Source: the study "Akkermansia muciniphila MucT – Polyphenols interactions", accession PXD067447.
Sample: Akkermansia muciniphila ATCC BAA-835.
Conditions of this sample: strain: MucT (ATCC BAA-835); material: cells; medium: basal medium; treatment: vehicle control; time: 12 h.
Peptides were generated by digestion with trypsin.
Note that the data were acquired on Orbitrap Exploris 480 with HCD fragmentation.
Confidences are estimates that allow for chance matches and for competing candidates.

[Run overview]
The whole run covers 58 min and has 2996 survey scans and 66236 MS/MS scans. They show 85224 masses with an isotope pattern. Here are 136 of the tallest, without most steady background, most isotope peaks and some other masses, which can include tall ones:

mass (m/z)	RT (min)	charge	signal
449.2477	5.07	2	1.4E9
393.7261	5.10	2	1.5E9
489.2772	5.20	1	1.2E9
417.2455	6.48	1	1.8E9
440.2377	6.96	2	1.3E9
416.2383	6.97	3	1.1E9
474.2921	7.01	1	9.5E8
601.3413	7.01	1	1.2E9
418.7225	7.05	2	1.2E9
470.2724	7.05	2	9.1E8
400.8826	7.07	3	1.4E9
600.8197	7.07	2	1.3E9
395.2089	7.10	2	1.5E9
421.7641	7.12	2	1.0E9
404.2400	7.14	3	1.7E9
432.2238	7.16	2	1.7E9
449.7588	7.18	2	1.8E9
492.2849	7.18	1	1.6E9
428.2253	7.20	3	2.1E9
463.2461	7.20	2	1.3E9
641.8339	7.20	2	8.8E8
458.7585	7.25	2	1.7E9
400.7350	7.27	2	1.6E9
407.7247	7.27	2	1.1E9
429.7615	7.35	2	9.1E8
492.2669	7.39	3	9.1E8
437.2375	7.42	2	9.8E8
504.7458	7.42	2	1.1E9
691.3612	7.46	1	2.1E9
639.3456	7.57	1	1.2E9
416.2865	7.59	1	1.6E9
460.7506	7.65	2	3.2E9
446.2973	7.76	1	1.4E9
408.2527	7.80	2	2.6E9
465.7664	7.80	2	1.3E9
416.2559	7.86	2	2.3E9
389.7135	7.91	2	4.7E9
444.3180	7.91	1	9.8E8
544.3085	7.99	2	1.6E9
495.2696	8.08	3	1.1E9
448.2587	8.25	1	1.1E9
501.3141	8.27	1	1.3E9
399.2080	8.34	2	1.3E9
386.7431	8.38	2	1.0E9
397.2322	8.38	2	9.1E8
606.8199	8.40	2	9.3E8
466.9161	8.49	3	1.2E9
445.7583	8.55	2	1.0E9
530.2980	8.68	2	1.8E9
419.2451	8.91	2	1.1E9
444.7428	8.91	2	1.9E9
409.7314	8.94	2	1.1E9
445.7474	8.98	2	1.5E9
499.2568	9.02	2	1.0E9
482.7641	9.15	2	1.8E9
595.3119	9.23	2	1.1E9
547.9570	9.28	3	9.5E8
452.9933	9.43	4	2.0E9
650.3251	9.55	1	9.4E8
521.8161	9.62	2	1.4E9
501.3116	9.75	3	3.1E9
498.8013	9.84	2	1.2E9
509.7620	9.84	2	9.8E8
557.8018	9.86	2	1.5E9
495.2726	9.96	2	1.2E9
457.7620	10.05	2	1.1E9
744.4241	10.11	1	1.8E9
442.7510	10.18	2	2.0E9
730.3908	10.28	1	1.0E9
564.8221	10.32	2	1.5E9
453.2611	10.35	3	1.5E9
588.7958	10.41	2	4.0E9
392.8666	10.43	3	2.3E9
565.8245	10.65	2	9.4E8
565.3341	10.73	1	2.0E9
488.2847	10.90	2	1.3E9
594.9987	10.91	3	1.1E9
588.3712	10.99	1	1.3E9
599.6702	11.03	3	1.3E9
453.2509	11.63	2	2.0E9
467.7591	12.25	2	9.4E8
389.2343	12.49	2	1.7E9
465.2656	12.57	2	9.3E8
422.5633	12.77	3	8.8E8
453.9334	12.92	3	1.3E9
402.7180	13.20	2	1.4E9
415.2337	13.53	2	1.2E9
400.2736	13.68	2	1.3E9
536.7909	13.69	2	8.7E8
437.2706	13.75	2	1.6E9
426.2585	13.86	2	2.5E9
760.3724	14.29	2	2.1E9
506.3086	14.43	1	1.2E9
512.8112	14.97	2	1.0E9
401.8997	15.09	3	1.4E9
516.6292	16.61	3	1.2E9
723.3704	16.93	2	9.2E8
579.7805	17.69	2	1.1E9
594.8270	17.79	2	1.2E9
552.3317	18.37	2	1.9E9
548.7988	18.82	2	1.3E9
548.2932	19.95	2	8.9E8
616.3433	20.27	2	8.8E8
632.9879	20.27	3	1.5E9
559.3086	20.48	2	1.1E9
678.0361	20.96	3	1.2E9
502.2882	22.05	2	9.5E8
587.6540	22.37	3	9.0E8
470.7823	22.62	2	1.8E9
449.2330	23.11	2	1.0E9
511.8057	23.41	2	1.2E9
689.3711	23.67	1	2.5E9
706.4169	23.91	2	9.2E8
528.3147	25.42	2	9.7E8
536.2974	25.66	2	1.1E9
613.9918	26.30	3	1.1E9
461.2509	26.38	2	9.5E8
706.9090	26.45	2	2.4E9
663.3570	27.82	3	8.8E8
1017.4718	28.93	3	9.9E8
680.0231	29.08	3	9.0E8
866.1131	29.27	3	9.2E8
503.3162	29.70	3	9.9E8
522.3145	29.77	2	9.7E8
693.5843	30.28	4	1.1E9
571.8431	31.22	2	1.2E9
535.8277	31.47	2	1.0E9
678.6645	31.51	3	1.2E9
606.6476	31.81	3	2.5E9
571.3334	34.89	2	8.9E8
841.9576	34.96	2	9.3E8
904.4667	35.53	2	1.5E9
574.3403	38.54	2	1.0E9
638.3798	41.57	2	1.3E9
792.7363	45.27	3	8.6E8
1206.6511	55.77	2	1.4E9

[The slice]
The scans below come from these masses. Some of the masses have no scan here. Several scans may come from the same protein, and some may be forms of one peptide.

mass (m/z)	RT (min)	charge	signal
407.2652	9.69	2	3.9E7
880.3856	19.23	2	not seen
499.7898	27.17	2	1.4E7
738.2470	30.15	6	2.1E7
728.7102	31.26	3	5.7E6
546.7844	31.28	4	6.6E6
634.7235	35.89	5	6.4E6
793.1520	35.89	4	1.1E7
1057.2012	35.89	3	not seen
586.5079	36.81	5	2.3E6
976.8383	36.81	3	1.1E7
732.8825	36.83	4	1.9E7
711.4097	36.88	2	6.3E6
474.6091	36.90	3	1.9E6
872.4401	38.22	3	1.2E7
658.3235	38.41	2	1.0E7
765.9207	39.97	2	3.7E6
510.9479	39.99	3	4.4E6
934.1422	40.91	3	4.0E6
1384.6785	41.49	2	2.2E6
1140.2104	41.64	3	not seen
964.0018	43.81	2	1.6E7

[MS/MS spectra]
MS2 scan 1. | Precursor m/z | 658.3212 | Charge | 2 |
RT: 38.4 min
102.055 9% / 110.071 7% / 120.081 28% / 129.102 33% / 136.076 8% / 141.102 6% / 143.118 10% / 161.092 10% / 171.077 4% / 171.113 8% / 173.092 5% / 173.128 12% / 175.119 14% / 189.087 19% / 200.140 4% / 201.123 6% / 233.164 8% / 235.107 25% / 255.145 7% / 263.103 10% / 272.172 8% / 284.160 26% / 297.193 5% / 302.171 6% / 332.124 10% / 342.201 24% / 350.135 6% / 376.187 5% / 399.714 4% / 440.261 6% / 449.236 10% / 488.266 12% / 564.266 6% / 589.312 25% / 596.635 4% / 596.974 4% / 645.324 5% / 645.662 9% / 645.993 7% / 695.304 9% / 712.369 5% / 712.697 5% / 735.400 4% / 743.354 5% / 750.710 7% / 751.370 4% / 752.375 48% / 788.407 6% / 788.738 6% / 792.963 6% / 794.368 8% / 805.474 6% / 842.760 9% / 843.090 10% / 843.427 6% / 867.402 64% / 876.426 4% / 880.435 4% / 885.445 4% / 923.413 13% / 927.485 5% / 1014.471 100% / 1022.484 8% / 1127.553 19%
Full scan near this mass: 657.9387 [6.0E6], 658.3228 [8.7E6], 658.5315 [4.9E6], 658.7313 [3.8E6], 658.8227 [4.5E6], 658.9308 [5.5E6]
Putative peptide: TSIFDYTCLPR
Match confidence: confident, 99%
Close rivals: none close
Assignments: 120.081 immonium F, 136.076 immonium Y, 161.092 a2, 171.077 b2-H2O, 173.128 int. SI-CO, 175.119 y1, 189.087 b2, 201.123 int. SI, 235.107 int. FD-CO, 255.145 y2-NH3, 263.103 int. FD, 272.172 y2, 284.160 b3-H2O, 302.171 b3, 376.187 int. IFD, 449.236 b4, 488.266 y4, 564.266 b5, 589.312 y5, 752.375 y6, 867.402 y7, 1014.471 y8, 1127.553 y9

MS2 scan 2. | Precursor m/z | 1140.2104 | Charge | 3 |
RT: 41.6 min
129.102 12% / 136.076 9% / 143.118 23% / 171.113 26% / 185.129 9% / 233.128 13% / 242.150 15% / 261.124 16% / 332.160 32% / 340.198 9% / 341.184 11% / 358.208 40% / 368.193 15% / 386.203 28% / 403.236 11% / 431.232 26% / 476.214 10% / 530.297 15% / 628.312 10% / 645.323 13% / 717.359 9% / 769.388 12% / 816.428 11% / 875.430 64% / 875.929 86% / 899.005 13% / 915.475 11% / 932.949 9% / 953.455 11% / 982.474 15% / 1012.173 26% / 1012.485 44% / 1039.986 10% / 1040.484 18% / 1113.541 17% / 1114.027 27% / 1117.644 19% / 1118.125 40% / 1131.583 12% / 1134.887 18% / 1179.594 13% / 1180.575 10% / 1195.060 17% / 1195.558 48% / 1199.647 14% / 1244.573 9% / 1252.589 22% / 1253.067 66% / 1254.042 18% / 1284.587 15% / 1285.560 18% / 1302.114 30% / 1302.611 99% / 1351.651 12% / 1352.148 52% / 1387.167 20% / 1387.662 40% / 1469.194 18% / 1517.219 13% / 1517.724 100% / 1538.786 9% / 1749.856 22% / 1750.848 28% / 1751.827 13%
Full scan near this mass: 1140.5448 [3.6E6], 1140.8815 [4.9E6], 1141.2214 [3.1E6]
Putative peptide: GLAGSPYAVVDYFDVDPDLASSPEKRMDEFK
Match confidence: confident, 99%
Close rivals: none close
Assignments: 129.102 y1-H2O, 136.076 immonium Y, 143.118 a2, 171.113 b2, 242.150 b3, 332.160 int. PYA, 358.208 a5, 368.193 b5-H2O, 386.203 b5, 431.232 int. PYAV, 530.297 int. PYAVV, 628.312 b7-H2O, 645.323 int. PYAVVD, 717.359 b8, 769.388 y13++, 816.428 b9, 875.430 y15++, 875.929 y15++ 13C, 932.949 y16++, 982.474 y17++, 1039.986 y18++, 1040.484 y18++ 13C, 1113.541 y19++, 1179.594 y9, 1195.060 y20++, 1252.589 y21++, 1302.114 y22++, 1351.651 y23++, 1387.167 y24++, 1387.662 y24++ 13C, 1517.219 y26++, 1749.856 y15, 1750.848 y15 13C

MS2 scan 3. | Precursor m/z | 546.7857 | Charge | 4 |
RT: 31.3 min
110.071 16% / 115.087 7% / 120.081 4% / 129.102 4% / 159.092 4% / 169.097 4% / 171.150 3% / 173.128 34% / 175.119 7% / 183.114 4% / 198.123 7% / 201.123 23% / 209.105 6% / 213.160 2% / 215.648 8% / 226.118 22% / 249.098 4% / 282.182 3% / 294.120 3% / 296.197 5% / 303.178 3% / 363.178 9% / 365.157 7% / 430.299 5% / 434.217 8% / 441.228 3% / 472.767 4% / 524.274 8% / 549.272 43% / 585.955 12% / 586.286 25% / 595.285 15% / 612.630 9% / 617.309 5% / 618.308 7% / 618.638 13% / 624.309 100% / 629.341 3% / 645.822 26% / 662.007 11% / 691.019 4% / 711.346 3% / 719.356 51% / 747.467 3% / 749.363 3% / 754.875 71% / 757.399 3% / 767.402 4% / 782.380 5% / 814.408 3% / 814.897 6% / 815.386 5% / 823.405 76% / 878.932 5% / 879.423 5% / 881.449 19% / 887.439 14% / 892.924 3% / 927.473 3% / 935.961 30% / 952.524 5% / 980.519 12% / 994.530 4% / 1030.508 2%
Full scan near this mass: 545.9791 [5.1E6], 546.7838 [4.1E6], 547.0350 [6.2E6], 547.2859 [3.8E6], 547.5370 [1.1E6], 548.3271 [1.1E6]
Putative peptide: ISIPQHAFGWCGIQTDRVR
Match confidence: confident, 99%
Close rivals: none close
Assignments: 110.071 immonium H, 120.081 immonium F, 159.092 immonium W, 173.128 a2, 175.119 y1, 183.114 b2-H2O, 198.123 int. PQ-CO, 201.123 b2, 209.105 int. HA, 215.648 y3++, 226.118 int. PQ, 296.197 b3-H2O, 363.178 int. PQH, 434.217 int. PQHA, 472.767 y8++, 524.274 y9++, 549.272 y14+++, 617.309 y10++, 624.309 y16+++, 629.341 y5-NH3, 645.822 y11++, 662.007 y17+++, 691.019 y18+++, 719.356 y12++, 754.875 y13++, 757.399 y6-NH3, 814.897 y14-NH3++, 823.405 y14++, 887.439 y15++, 935.961 y16++, 1030.508 y9-NH3

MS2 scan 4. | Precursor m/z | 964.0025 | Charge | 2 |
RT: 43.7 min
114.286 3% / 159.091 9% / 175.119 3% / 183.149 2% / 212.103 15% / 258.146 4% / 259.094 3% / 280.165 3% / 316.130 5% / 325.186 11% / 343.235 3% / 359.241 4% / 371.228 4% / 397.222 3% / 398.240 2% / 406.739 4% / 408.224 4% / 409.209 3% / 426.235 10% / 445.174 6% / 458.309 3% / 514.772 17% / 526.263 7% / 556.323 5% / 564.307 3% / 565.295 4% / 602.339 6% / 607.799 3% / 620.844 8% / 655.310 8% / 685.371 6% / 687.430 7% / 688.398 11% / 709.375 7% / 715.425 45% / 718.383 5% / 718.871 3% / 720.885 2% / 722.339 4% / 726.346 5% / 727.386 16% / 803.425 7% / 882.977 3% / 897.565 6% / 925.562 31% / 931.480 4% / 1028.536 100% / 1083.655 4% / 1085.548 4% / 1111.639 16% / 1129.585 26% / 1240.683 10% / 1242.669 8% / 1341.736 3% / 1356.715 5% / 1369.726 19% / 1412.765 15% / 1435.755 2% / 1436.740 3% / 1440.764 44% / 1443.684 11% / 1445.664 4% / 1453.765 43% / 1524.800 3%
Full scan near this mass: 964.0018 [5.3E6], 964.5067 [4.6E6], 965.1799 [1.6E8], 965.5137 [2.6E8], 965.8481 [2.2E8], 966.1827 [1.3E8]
Putative peptide: TVGLLPMMDFIPNHVSR
Match confidence: possible, 55%
Close rivals: something unlisted - possible, 45%
Assignments: 175.119 y1, 258.146 b3, 343.235 a4, 371.228 b4, 709.375 y6, 722.339 y12++, 1443.684 y12

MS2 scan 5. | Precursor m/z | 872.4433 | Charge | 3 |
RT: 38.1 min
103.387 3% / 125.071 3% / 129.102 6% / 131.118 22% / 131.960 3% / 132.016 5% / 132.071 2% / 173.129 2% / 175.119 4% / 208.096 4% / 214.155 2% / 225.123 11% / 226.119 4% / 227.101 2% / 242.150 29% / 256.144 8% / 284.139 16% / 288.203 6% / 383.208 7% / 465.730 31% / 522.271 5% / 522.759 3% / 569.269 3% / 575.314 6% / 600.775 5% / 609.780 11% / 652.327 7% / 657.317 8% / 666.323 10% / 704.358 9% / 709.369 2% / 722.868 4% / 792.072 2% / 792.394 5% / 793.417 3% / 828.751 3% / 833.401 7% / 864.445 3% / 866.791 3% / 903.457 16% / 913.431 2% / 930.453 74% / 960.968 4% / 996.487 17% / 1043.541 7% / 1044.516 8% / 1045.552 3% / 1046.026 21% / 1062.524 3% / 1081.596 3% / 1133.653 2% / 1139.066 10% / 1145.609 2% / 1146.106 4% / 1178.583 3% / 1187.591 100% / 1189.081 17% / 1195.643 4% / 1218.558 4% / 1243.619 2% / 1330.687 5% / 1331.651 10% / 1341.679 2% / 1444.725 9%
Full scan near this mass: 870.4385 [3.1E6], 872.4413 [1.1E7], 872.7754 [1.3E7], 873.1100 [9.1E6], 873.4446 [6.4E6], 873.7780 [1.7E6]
Putative peptide: LQPWVADGRFDSSLLPEESAELR
Match confidence: confident, 99%
Close rivals: none close
Assignments: 175.119 y1, 214.155 a2, 225.123 b2-NH3, 226.119 int. QP, 227.101 int. PE, 242.150 b2, 256.144 int. PW-CO, 284.139 int. PW, 288.203 y2, 383.208 int. PWV, 465.730 y8++, 522.271 y9++, 569.269 int. PWVAD, 575.314 y5, 704.358 y6, 833.401 y7, 903.457 y16++, 913.431 y8-NH3, 930.453 y8, 960.968 y17++, 996.487 y18++, 1043.541 y9, 1046.026 y19++, 1139.066 y20++, 1178.583 y21-H2O++, 1187.591 y21++, 1330.687 y12

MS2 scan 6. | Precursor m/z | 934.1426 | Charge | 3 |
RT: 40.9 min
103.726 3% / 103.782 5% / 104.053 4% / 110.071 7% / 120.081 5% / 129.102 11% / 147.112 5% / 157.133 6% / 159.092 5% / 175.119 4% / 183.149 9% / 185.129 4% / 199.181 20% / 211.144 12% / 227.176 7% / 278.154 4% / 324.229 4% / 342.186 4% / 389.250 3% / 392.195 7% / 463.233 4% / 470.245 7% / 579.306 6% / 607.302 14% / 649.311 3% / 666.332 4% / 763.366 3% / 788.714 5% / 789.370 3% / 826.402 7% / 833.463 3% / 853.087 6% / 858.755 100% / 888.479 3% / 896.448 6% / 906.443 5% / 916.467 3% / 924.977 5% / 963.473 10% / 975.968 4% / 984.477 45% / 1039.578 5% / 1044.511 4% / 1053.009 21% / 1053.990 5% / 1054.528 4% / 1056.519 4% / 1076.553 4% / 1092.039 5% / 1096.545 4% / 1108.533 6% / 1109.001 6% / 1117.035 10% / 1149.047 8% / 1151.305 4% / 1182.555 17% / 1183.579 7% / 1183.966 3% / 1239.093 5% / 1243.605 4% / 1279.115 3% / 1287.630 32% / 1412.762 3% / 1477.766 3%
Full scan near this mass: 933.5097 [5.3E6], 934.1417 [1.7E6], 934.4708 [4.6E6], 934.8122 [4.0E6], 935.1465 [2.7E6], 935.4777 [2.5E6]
Putative peptide: LLPLMQHPALDRGDFYGLNWANMK
Match confidence: confident, 99%
Close rivals: none close
Assignments: 104.053 immonium M, 110.071 immonium H, 120.081 immonium F, 129.102 y1-H2O, 147.112 y1, 157.133 int. AL-CO, 159.092 immonium W, 183.149 int. LP-CO, 185.129 int. AL, 199.181 a2, 211.144 int. LP, 227.176 b2, 278.154 y2, 324.229 b3, 342.186 int. PLM, 392.195 y3, 463.233 y4, 470.245 int. PLMQ, 607.302 int. PLMQH, 649.311 y5, 763.366 y6, 826.402 y21+++, 833.463 b7, 858.755 y22+++, 896.448 y23+++, 975.968 y17-NH3++, 984.477 y17++, 1044.511 y18-NH3++, 1053.009 y18++, 1076.553 b19++, 1096.545 y9, 1108.533 y19-NH3++, 1117.035 y19++, 1182.555 y20++, 1239.093 y21++, 1243.605 y10, 1279.115 y22-NH3++, 1287.630 y22++

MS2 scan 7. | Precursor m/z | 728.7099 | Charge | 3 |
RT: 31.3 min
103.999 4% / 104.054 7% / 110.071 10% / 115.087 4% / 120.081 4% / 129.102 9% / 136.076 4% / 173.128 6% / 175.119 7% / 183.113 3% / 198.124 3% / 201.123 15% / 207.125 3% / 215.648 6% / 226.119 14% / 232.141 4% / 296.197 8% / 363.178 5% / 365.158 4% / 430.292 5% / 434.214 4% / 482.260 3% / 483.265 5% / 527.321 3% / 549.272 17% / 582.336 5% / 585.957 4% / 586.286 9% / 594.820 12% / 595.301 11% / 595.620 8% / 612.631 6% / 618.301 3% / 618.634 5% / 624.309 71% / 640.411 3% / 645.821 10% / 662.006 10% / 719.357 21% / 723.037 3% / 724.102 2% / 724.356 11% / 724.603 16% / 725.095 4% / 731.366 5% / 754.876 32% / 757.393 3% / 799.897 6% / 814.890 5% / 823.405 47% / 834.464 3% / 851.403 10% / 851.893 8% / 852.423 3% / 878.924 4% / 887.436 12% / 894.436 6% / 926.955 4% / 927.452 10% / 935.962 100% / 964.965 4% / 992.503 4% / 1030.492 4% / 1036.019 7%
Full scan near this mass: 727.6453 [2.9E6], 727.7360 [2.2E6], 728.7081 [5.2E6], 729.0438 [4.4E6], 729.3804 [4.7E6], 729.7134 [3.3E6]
The same neutral mass as scan 3, at another charge and at about the same time. Shared peaks include that scan's y11++, y12++, y13++, y14++, y15++, y16++, y16+++ and y17+++.
Putative peptide: ISIPQHAFGWCGIQTDRVR
Match confidence: confident, 99%
Close rivals: none close
Assignments: 110.071 immonium H, 120.081 immonium F, 173.128 a2, 175.119 y1, 183.113 b2-H2O, 198.124 int. PQ-CO, 201.123 b2, 215.648 y3++, 226.119 int. PQ, 296.197 b3-H2O, 363.178 int. PQH, 430.292 y3, 434.214 int. PQHA, 624.309 y16+++, 645.821 y11++, 662.006 y17+++, 719.357 y12++, 723.037 precursor-NH3+++, 754.876 y13++, 757.393 y6-NH3, 814.890 y14-NH3++, 823.405 y14++, 878.924 y15-NH3++, 887.436 y15++, 926.955 y16-H2O++, 927.452 y16-NH3++, 935.962 y16++, 992.503 y17++, 1036.019 y18++

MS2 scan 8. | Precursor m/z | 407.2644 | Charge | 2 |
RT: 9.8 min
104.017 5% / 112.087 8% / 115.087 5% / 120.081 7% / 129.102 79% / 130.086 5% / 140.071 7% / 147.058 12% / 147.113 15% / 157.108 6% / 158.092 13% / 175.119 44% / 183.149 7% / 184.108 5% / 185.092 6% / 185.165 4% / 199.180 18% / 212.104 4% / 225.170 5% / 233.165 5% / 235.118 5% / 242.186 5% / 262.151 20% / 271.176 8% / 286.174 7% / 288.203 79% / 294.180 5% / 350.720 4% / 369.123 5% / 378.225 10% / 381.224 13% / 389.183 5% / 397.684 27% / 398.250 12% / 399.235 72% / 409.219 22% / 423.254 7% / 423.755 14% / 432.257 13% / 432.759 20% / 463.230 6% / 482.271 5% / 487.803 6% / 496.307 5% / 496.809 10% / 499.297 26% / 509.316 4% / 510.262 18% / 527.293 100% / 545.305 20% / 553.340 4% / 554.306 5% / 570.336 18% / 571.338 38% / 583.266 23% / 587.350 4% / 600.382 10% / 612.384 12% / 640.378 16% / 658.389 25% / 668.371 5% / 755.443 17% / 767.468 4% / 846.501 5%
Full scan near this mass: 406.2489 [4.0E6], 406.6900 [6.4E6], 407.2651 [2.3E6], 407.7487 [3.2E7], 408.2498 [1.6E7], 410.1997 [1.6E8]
Putative peptide: RLGGVRR
Match confidence: unlikely, 35%
Close rivals: something unlisted - likely, 65%
Assignments: 112.087 immonium R-NH3, 157.108 y1-H2O, 158.092 y1-NH3, 175.119 y1, 184.108 b4-NH3++, 398.250 precursor-H2O++, 640.378 y6-NH3

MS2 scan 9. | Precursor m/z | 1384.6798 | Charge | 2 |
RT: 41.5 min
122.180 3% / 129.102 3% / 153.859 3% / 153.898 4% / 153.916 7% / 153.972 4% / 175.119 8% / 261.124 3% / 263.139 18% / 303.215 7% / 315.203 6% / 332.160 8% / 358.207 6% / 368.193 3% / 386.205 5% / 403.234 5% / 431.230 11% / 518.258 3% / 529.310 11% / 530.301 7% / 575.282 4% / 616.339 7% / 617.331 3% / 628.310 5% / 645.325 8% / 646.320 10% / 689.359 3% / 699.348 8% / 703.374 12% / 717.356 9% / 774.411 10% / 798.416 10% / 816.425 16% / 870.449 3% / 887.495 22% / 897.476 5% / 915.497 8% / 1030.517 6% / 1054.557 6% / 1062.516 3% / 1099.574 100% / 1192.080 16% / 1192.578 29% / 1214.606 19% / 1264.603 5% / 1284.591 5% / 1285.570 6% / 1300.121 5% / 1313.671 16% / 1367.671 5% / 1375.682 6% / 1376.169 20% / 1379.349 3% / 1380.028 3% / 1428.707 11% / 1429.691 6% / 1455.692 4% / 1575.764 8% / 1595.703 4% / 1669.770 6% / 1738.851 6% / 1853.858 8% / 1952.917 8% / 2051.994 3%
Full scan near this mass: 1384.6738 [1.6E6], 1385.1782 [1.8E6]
Relative to scan 2, this peptide measures about 650.26 Da lighter. The peaks in common include scan 2's b5, b8 and b9. Moved by the same mass, divided by the ion's charge: scan 2's y15 to 1099.574 (y10 here), y26++ to 1192.080 (y21++ here).
Putative peptide: GLAGSPYAVVDYFDVDPDLASSPEKR
Match confidence: confident, 99%
Close rivals: none close
Assignments: 175.119 y1, 261.124 int. PY, 303.215 y2, 332.160 int. PYA, 358.207 a5, 368.193 b5-H2O, 386.205 b5, 431.230 int. PYAV, 529.310 y4, 530.301 int. PYAVV, 616.339 y5, 628.310 b7-H2O, 645.325 int. PYAVVD, 646.320 b7, 689.359 a8, 699.348 b8-H2O, 703.374 y6, 717.356 b8, 774.411 y7, 798.416 b9-H2O, 816.425 b9, 887.495 y8, 897.476 b10-H2O, 915.497 b10, 1030.517 b11, 1099.574 y10, 1192.080 y21++, 1192.578 y21++ 13C, 1214.606 y11, 1313.671 y12, 1375.682 precursor-H2O++, 1376.169 precursor-NH3++, 1428.707 y13, 1455.692 b14, 1575.764 y14, 1669.770 b16, 1738.851 y15, 1853.858 y16, 1952.917 y17, 2051.994 y18

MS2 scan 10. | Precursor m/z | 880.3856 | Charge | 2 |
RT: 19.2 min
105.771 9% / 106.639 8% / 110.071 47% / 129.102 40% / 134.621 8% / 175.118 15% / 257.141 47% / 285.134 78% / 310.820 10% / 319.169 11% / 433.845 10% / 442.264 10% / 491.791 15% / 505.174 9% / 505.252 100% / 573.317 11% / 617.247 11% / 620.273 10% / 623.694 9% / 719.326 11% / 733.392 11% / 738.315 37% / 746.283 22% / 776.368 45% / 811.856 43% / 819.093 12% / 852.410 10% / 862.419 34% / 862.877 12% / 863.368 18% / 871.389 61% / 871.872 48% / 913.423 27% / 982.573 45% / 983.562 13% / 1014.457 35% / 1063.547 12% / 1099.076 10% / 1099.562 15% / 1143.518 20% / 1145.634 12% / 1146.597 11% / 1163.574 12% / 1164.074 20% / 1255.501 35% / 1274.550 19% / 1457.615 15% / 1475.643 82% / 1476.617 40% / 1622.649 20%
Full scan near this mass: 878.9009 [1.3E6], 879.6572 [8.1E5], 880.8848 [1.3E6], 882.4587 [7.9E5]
Putative peptide: HFSNMETHGVDWGSR
Match confidence: confident, 99%
Close rivals: none close
Assignments: 110.071 immonium H, 175.118 y1, 257.141 a2, 285.134 b2, 319.169 y3, 505.252 y4, 617.247 b5, 620.273 y5, 738.315 y13++, 746.283 b6, 776.368 y7, 811.856 y14++, 871.389 precursor-H2O++, 871.872 precursor-NH3++, 913.423 y8, 1014.457 y9, 1143.518 y10, 1255.501 b11, 1274.550 y11, 1457.615 y13-H2O, 1475.643 y13

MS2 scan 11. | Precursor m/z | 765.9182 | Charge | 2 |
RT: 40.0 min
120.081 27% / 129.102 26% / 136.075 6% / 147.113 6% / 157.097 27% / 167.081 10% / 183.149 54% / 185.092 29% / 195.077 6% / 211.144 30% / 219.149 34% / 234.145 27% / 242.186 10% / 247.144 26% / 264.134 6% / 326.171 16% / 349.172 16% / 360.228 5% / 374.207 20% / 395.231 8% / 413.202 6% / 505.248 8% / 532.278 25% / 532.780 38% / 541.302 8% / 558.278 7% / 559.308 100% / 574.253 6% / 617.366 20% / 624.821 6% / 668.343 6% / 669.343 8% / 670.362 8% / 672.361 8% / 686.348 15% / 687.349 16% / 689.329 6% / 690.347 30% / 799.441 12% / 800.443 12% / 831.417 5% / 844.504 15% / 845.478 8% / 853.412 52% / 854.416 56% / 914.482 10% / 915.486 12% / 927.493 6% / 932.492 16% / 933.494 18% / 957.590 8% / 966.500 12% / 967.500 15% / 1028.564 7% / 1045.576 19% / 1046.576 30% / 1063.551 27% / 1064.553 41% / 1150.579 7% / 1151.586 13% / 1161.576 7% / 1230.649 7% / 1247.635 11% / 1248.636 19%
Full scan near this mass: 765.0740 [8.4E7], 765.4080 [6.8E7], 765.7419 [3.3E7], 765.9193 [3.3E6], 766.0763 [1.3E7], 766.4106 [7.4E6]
Putative peptide: MGFTHIWLTGVLR
Match confidence: possible, 60%
Close rivals: something unlisted - possible, 40%
Assignments: 120.081 immonium F, 574.253 b5, 844.504 y7, 957.590 y8
Probable second peptide in the scan: FVLKEPMSLPSPIYMPIDSK, 3+, precursor 764.74. Ions: 147.113 y1, 234.145 y2, 247.144 b2, 349.172 y3, 360.228 b3, 559.308 y5, 617.366 b5, 690.347 y6, 853.412 y7, 932.492 b8, 966.500 y8, 1045.576 b9, 1063.551 y9, 1150.579 y10, 1247.635 y11

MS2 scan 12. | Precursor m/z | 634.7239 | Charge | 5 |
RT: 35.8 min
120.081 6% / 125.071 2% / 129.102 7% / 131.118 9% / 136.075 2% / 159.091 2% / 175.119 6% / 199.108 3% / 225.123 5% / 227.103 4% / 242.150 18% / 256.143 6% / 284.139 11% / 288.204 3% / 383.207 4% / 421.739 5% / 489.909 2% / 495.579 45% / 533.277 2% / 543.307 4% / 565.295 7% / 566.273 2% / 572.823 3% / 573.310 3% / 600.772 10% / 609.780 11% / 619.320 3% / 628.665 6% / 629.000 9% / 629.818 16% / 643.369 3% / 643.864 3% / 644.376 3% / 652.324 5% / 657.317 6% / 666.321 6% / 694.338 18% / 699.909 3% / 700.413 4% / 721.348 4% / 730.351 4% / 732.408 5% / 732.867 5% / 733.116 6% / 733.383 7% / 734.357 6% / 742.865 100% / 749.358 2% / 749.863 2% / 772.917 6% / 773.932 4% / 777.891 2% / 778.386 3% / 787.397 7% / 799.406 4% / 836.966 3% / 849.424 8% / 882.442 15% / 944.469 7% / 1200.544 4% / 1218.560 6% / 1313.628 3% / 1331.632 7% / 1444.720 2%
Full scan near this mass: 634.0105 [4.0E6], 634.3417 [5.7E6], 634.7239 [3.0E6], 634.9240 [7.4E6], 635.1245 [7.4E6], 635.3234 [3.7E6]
Relative to scan 5, this peptide measures about 554.28 Da heavier. Shared peaks include that scan's b2 and y1. Shifted by that mass, divided by the ion's charge: that scan's y8++ to 742.865 (y12++ here), y9++ to 799.406 (y13++ here).
Putative peptide: LQPWVADGRFDSSLLPEESAELRNFHR
Match confidence: confident, 99%
Close rivals: none close
Assignments: 120.081 immonium F, 159.091 immonium W, 175.119 y1, 199.108 int. PE-CO, 225.123 b2-NH3, 227.103 int. PE, 242.150 b2, 256.143 int. PW-CO, 284.139 int. PW, 383.207 int. PWV, 421.739 y6++, 495.579 y12+++, 533.277 y13+++, 565.295 y9++, 629.818 y10++, 694.338 y11++, 721.348 b13-H2O++, 730.351 b13++, 734.357 y12-NH3++, 742.865 y12++, 777.891 b14-H2O++, 778.386 b14-NH3++, 787.397 y20+++, 799.406 y13++, 849.424 y22+++, 882.442 y23+++, 944.469 y24+++

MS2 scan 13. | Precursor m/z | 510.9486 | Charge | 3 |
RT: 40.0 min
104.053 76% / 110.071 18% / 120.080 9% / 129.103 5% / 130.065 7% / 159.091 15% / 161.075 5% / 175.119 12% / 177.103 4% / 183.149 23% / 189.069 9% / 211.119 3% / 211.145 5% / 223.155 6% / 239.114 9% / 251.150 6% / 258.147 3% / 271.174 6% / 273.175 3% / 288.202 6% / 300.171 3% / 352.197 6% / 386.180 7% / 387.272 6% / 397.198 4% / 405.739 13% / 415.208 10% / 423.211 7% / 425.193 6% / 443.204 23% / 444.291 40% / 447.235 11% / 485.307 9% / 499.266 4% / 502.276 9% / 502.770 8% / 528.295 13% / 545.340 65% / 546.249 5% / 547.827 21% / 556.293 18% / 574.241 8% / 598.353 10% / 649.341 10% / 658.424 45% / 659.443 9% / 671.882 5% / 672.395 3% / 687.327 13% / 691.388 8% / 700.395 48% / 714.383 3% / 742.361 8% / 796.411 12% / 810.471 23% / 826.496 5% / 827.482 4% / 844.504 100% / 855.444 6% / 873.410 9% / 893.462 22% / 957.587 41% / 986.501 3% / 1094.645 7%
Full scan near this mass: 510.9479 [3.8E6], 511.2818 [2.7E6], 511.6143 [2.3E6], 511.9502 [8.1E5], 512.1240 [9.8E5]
Putative peptide: MGFTHIWLTGVLR
Match confidence: confident, 99%
Close rivals: none close
Assignments: 104.053 immonium M, 110.071 immonium H, 120.080 immonium F, 159.091 immonium W, 161.075 a2, 175.119 y1, 189.069 b2, 211.119 int. TH-CO, 223.155 int. HI-CO, 239.114 int. TH, 251.150 int. HI, 258.147 int. TGV, 271.174 y2-NH3, 273.175 y5++, 288.202 y2, 300.171 int. IW, 352.197 int. THI, 386.180 int. FTH, 387.272 y3, 443.204 int. GFTH, 444.291 y4, 499.266 int. FTHI, 545.340 y5, 546.249 a5, 547.827 y9++, 574.241 b5, 598.353 y10++, 658.424 y6, 671.882 y11++, 687.327 b6, 691.388 y12-H2O++, 700.395 y12++, 826.496 y7-H2O, 827.482 y7-NH3, 844.504 y7, 873.410 b7, 957.587 y8, 1094.645 y9

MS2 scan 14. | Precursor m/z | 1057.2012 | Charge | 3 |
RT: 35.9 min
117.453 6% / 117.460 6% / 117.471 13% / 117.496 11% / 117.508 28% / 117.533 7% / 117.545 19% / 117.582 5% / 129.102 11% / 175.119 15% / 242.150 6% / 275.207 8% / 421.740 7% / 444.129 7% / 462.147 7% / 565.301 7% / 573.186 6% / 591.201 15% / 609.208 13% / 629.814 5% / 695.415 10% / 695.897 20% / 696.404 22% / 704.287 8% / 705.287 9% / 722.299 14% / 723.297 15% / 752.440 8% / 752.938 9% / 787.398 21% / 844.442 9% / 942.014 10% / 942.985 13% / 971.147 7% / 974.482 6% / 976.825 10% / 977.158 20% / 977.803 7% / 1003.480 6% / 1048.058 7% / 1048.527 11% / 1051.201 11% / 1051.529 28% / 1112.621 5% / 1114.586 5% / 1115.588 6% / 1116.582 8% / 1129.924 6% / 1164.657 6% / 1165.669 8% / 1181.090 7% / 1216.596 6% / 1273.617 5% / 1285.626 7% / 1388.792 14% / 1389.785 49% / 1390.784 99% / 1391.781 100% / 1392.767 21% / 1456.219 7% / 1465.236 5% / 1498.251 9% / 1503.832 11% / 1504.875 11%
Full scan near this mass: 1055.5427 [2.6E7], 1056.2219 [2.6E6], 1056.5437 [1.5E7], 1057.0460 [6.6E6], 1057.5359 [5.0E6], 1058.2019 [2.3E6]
Same neutral mass as scan 12, at another charge and at about the same time. The peaks in common include scan 12's b2, y1, y6++, y9++ and y10++.
Putative peptide: LQPWVADGRFDSSLLPEESAELRNFHR
Match confidence: probable, 90%
Close rivals: none close
Assignments: 175.119 y1, 242.150 b2, 421.740 y6++, 565.301 y9++, 629.814 y10++, 942.985 y16++, 1051.201 precursor-H2O+++, 1051.529 precursor-NH3+++, 1273.617 y22++, 1285.626 b11, 1456.219 y25-NH3++, 1498.251 b26++

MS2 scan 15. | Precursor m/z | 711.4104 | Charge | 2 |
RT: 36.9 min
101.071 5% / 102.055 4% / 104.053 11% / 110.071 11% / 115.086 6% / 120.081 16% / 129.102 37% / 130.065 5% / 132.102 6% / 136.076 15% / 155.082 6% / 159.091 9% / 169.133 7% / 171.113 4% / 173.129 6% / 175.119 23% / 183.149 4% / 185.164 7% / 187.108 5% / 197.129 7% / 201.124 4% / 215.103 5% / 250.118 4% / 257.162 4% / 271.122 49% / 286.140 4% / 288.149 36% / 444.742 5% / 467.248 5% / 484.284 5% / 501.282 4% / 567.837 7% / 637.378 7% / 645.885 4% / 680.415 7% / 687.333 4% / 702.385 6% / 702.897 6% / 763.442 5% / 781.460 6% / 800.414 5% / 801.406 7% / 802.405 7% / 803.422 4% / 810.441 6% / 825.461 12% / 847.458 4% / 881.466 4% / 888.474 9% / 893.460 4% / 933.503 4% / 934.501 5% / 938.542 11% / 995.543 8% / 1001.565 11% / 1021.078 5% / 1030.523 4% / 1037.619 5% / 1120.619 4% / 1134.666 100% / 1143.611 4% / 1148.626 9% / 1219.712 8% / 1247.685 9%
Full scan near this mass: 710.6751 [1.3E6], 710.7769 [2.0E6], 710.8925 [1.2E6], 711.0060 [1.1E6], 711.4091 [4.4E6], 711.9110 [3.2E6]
Putative peptide: MRPVIYQLFVR
Match confidence: confident, 99%
Close rivals: none close
Assignments: 101.071 immonium Q, 104.053 immonium M, 120.081 immonium F, 136.076 immonium Y, 169.133 int. PV-CO, 175.119 y1, 197.129 int. PV, 257.162 y2-NH3, 271.122 b2-NH3, 288.149 b2, 444.742 b7++, 467.248 b4-NH3, 501.282 b8++, 567.837 y9++, 637.378 y10-NH3++, 645.885 y10++, 702.897 precursor-NH3++, 825.461 y6, 888.474 b7, 938.542 y7, 1001.565 b8, 1037.619 y8, 1134.666 y9, 1148.626 b9, 1247.685 b10

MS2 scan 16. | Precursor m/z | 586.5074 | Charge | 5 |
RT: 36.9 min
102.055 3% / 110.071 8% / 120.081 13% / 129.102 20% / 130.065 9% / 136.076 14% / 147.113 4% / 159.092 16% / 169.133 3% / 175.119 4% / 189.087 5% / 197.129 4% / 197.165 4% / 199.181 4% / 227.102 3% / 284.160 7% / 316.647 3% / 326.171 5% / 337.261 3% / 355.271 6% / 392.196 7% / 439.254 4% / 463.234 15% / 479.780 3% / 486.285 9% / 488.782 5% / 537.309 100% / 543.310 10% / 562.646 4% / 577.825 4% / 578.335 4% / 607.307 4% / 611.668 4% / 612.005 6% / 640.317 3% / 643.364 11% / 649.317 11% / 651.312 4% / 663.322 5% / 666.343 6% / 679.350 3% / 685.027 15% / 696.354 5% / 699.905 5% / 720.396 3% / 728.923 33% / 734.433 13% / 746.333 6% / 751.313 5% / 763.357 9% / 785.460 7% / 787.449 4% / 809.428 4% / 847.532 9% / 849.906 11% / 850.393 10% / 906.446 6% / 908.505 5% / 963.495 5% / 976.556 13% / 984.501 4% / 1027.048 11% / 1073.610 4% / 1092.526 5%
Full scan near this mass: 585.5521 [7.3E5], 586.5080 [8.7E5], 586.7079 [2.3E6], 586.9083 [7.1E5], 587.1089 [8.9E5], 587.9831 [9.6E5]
Against scan 6, the neutral mass is about 128.09 Da heavier. Shared peaks include scan 6's y1, y3, y4, y5 and y6. Shifted by that mass: scan 6's b2 to 355.271 (b3 here).
Putative peptide: KLLPLMQHPALDRGDFYGLNWANMK
Match confidence: probable, 90%
Close rivals: none close
Assignments: 110.071 immonium H, 120.081 immonium F, 129.102 y1-H2O, 136.076 immonium Y, 147.113 y1, 159.092 immonium W, 169.133 b3-H2O++, 316.647 y5-NH3++, 337.261 b3-H2O, 355.271 b3, 392.196 y3, 463.234 y4, 562.646 b15+++, 607.307 int. PLMQH, 611.668 b16+++, 612.005 b16+++ 13C, 649.317 y5, 685.027 b18+++, 746.333 y6-NH3, 763.357 y6, 1027.048 b18++

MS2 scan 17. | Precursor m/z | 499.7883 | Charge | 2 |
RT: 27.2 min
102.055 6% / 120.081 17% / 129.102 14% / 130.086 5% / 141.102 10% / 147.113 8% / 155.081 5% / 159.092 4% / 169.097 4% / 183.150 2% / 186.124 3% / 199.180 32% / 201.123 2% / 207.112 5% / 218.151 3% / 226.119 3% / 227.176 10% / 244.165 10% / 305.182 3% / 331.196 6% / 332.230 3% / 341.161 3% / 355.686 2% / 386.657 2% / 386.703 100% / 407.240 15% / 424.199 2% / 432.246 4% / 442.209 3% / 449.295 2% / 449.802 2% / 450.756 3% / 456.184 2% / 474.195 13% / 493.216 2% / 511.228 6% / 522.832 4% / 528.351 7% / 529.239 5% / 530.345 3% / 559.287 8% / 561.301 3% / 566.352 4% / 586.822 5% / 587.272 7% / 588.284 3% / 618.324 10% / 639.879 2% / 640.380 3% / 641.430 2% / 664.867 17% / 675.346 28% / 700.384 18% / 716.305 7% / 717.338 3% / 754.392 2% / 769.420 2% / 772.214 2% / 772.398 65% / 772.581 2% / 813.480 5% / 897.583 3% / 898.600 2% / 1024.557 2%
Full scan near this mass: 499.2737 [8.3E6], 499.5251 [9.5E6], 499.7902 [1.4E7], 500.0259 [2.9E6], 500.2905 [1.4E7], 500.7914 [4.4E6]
Putative peptide: LLPGWTSPK
Match confidence: confident, 99%
Close rivals: none close
Assignments: 129.102 y1-H2O, 130.086 y1-NH3, 147.113 y1, 155.081 int. PG, 159.092 immonium W, 199.180 a2, 227.176 b2, 244.165 y2, 331.196 y3, 341.161 int. PGW, 386.703 y7++, 432.246 y4, 442.209 int. PGWT, 529.239 int. PGWTS, 618.324 y5, 675.346 y6, 754.392 y7-H2O, 772.398 y7
Probable second peptide in the scan: RDDSLEFSFGAKLPVGKK, 4+, precursor 499.27. Ions: 332.230 y3, 474.195 b4, 528.351 y5, 641.430 y6, 897.583 y9

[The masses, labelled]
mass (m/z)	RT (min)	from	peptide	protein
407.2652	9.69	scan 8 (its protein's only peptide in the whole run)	RLGGVRR (only a guess)	Uncharacterized protein (A0A6N2VKJ7), if the peptide is right (rests on one peptide)
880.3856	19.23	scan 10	HFSNMETHGVDWGSR	Glycosyl hydrolase family 13 catalytic domain-containing protein (A0AAX0WLH0)
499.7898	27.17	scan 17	LLPGWTSPK	Glycosyl hydrolase family 13 catalytic domain-containing protein (A0AAX0WLH0)
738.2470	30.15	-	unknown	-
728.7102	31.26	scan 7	ISIPQHAFGWCGIQTDRVR	Glycosyl hydrolase family 13 catalytic domain-containing protein (A0AAX0WLH0)
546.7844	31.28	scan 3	ISIPQHAFGWCGIQTDRVR	Glycosyl hydrolase family 13 catalytic domain-containing protein (A0AAX0WLH0)
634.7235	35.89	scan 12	LQPWVADGRFDSSLLPEESAELRNFHR	Glycosyl hydrolase family 13 catalytic domain-containing protein (A0AAX0WLH0)
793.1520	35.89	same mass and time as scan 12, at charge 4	LQPWVADGRFDSSLLPEESAELRNFHR	Glycosyl hydrolase family 13 catalytic domain-containing protein (A0AAX0WLH0)
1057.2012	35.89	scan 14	LQPWVADGRFDSSLLPEESAELRNFHR	Glycosyl hydrolase family 13 catalytic domain-containing protein (A0AAX0WLH0)
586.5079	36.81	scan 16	KLLPLMQHPALDRGDFYGLNWANMK	Glycosyl hydrolase family 13 catalytic domain-containing protein (A0AAX0WLH0)
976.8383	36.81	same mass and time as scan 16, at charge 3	KLLPLMQHPALDRGDFYGLNWANMK	Glycosyl hydrolase family 13 catalytic domain-containing protein (A0AAX0WLH0)
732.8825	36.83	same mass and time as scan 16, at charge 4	KLLPLMQHPALDRGDFYGLNWANMK	Glycosyl hydrolase family 13 catalytic domain-containing protein (A0AAX0WLH0)
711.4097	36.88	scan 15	MRPVIYQLFVR	Glycosyl hydrolase family 13 catalytic domain-containing protein (A0AAX0WLH0)
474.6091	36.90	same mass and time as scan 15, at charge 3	MRPVIYQLFVR	Glycosyl hydrolase family 13 catalytic domain-containing protein (A0AAX0WLH0)
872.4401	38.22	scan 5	LQPWVADGRFDSSLLPEESAELR	Glycosyl hydrolase family 13 catalytic domain-containing protein (A0AAX0WLH0)
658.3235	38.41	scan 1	TSIFDYTCLPR	Glycosyl hydrolase family 13 catalytic domain-containing protein (A0AAX0WLH0)
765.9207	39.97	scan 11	MGFTHIWLTGVLR (uncertain)	Glycosyl hydrolase family 13 catalytic domain-containing protein (A0AAX0WLH0), if the peptide is right
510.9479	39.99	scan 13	MGFTHIWLTGVLR	Glycosyl hydrolase family 13 catalytic domain-containing protein (A0AAX0WLH0)
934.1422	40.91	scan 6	LLPLMQHPALDRGDFYGLNWANMK	Glycosyl hydrolase family 13 catalytic domain-containing protein (A0AAX0WLH0)
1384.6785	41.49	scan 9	GLAGSPYAVVDYFDVDPDLASSPEKR	Glycosyl hydrolase family 13 catalytic domain-containing protein (A0AAX0WLH0)
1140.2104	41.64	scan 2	GLAGSPYAVVDYFDVDPDLASSPEKRMDEFK	Glycosyl hydrolase family 13 catalytic domain-containing protein (A0AAX0WLH0)
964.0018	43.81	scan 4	TVGLLPMMDFIPNHVSR (uncertain)	Glycosyl hydrolase family 13 catalytic domain-containing protein (A0AAX0WLH0), if the peptide is right

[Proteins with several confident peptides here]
- Scans 1, 2, 3, 5, 6, 7, 9, 10, 12, 13, 14, 15, 16 and 17: 12 peptides of Glycosyl hydrolase family 13 catalytic domain-containing protein (CXT95_03585, A0AAX0WLH0). These scans cover residues 1-26, 48-60, 80-110, 228-236, 420-482 and 530-548 of its 589 residues. Scans 4 and 11 may belong here too.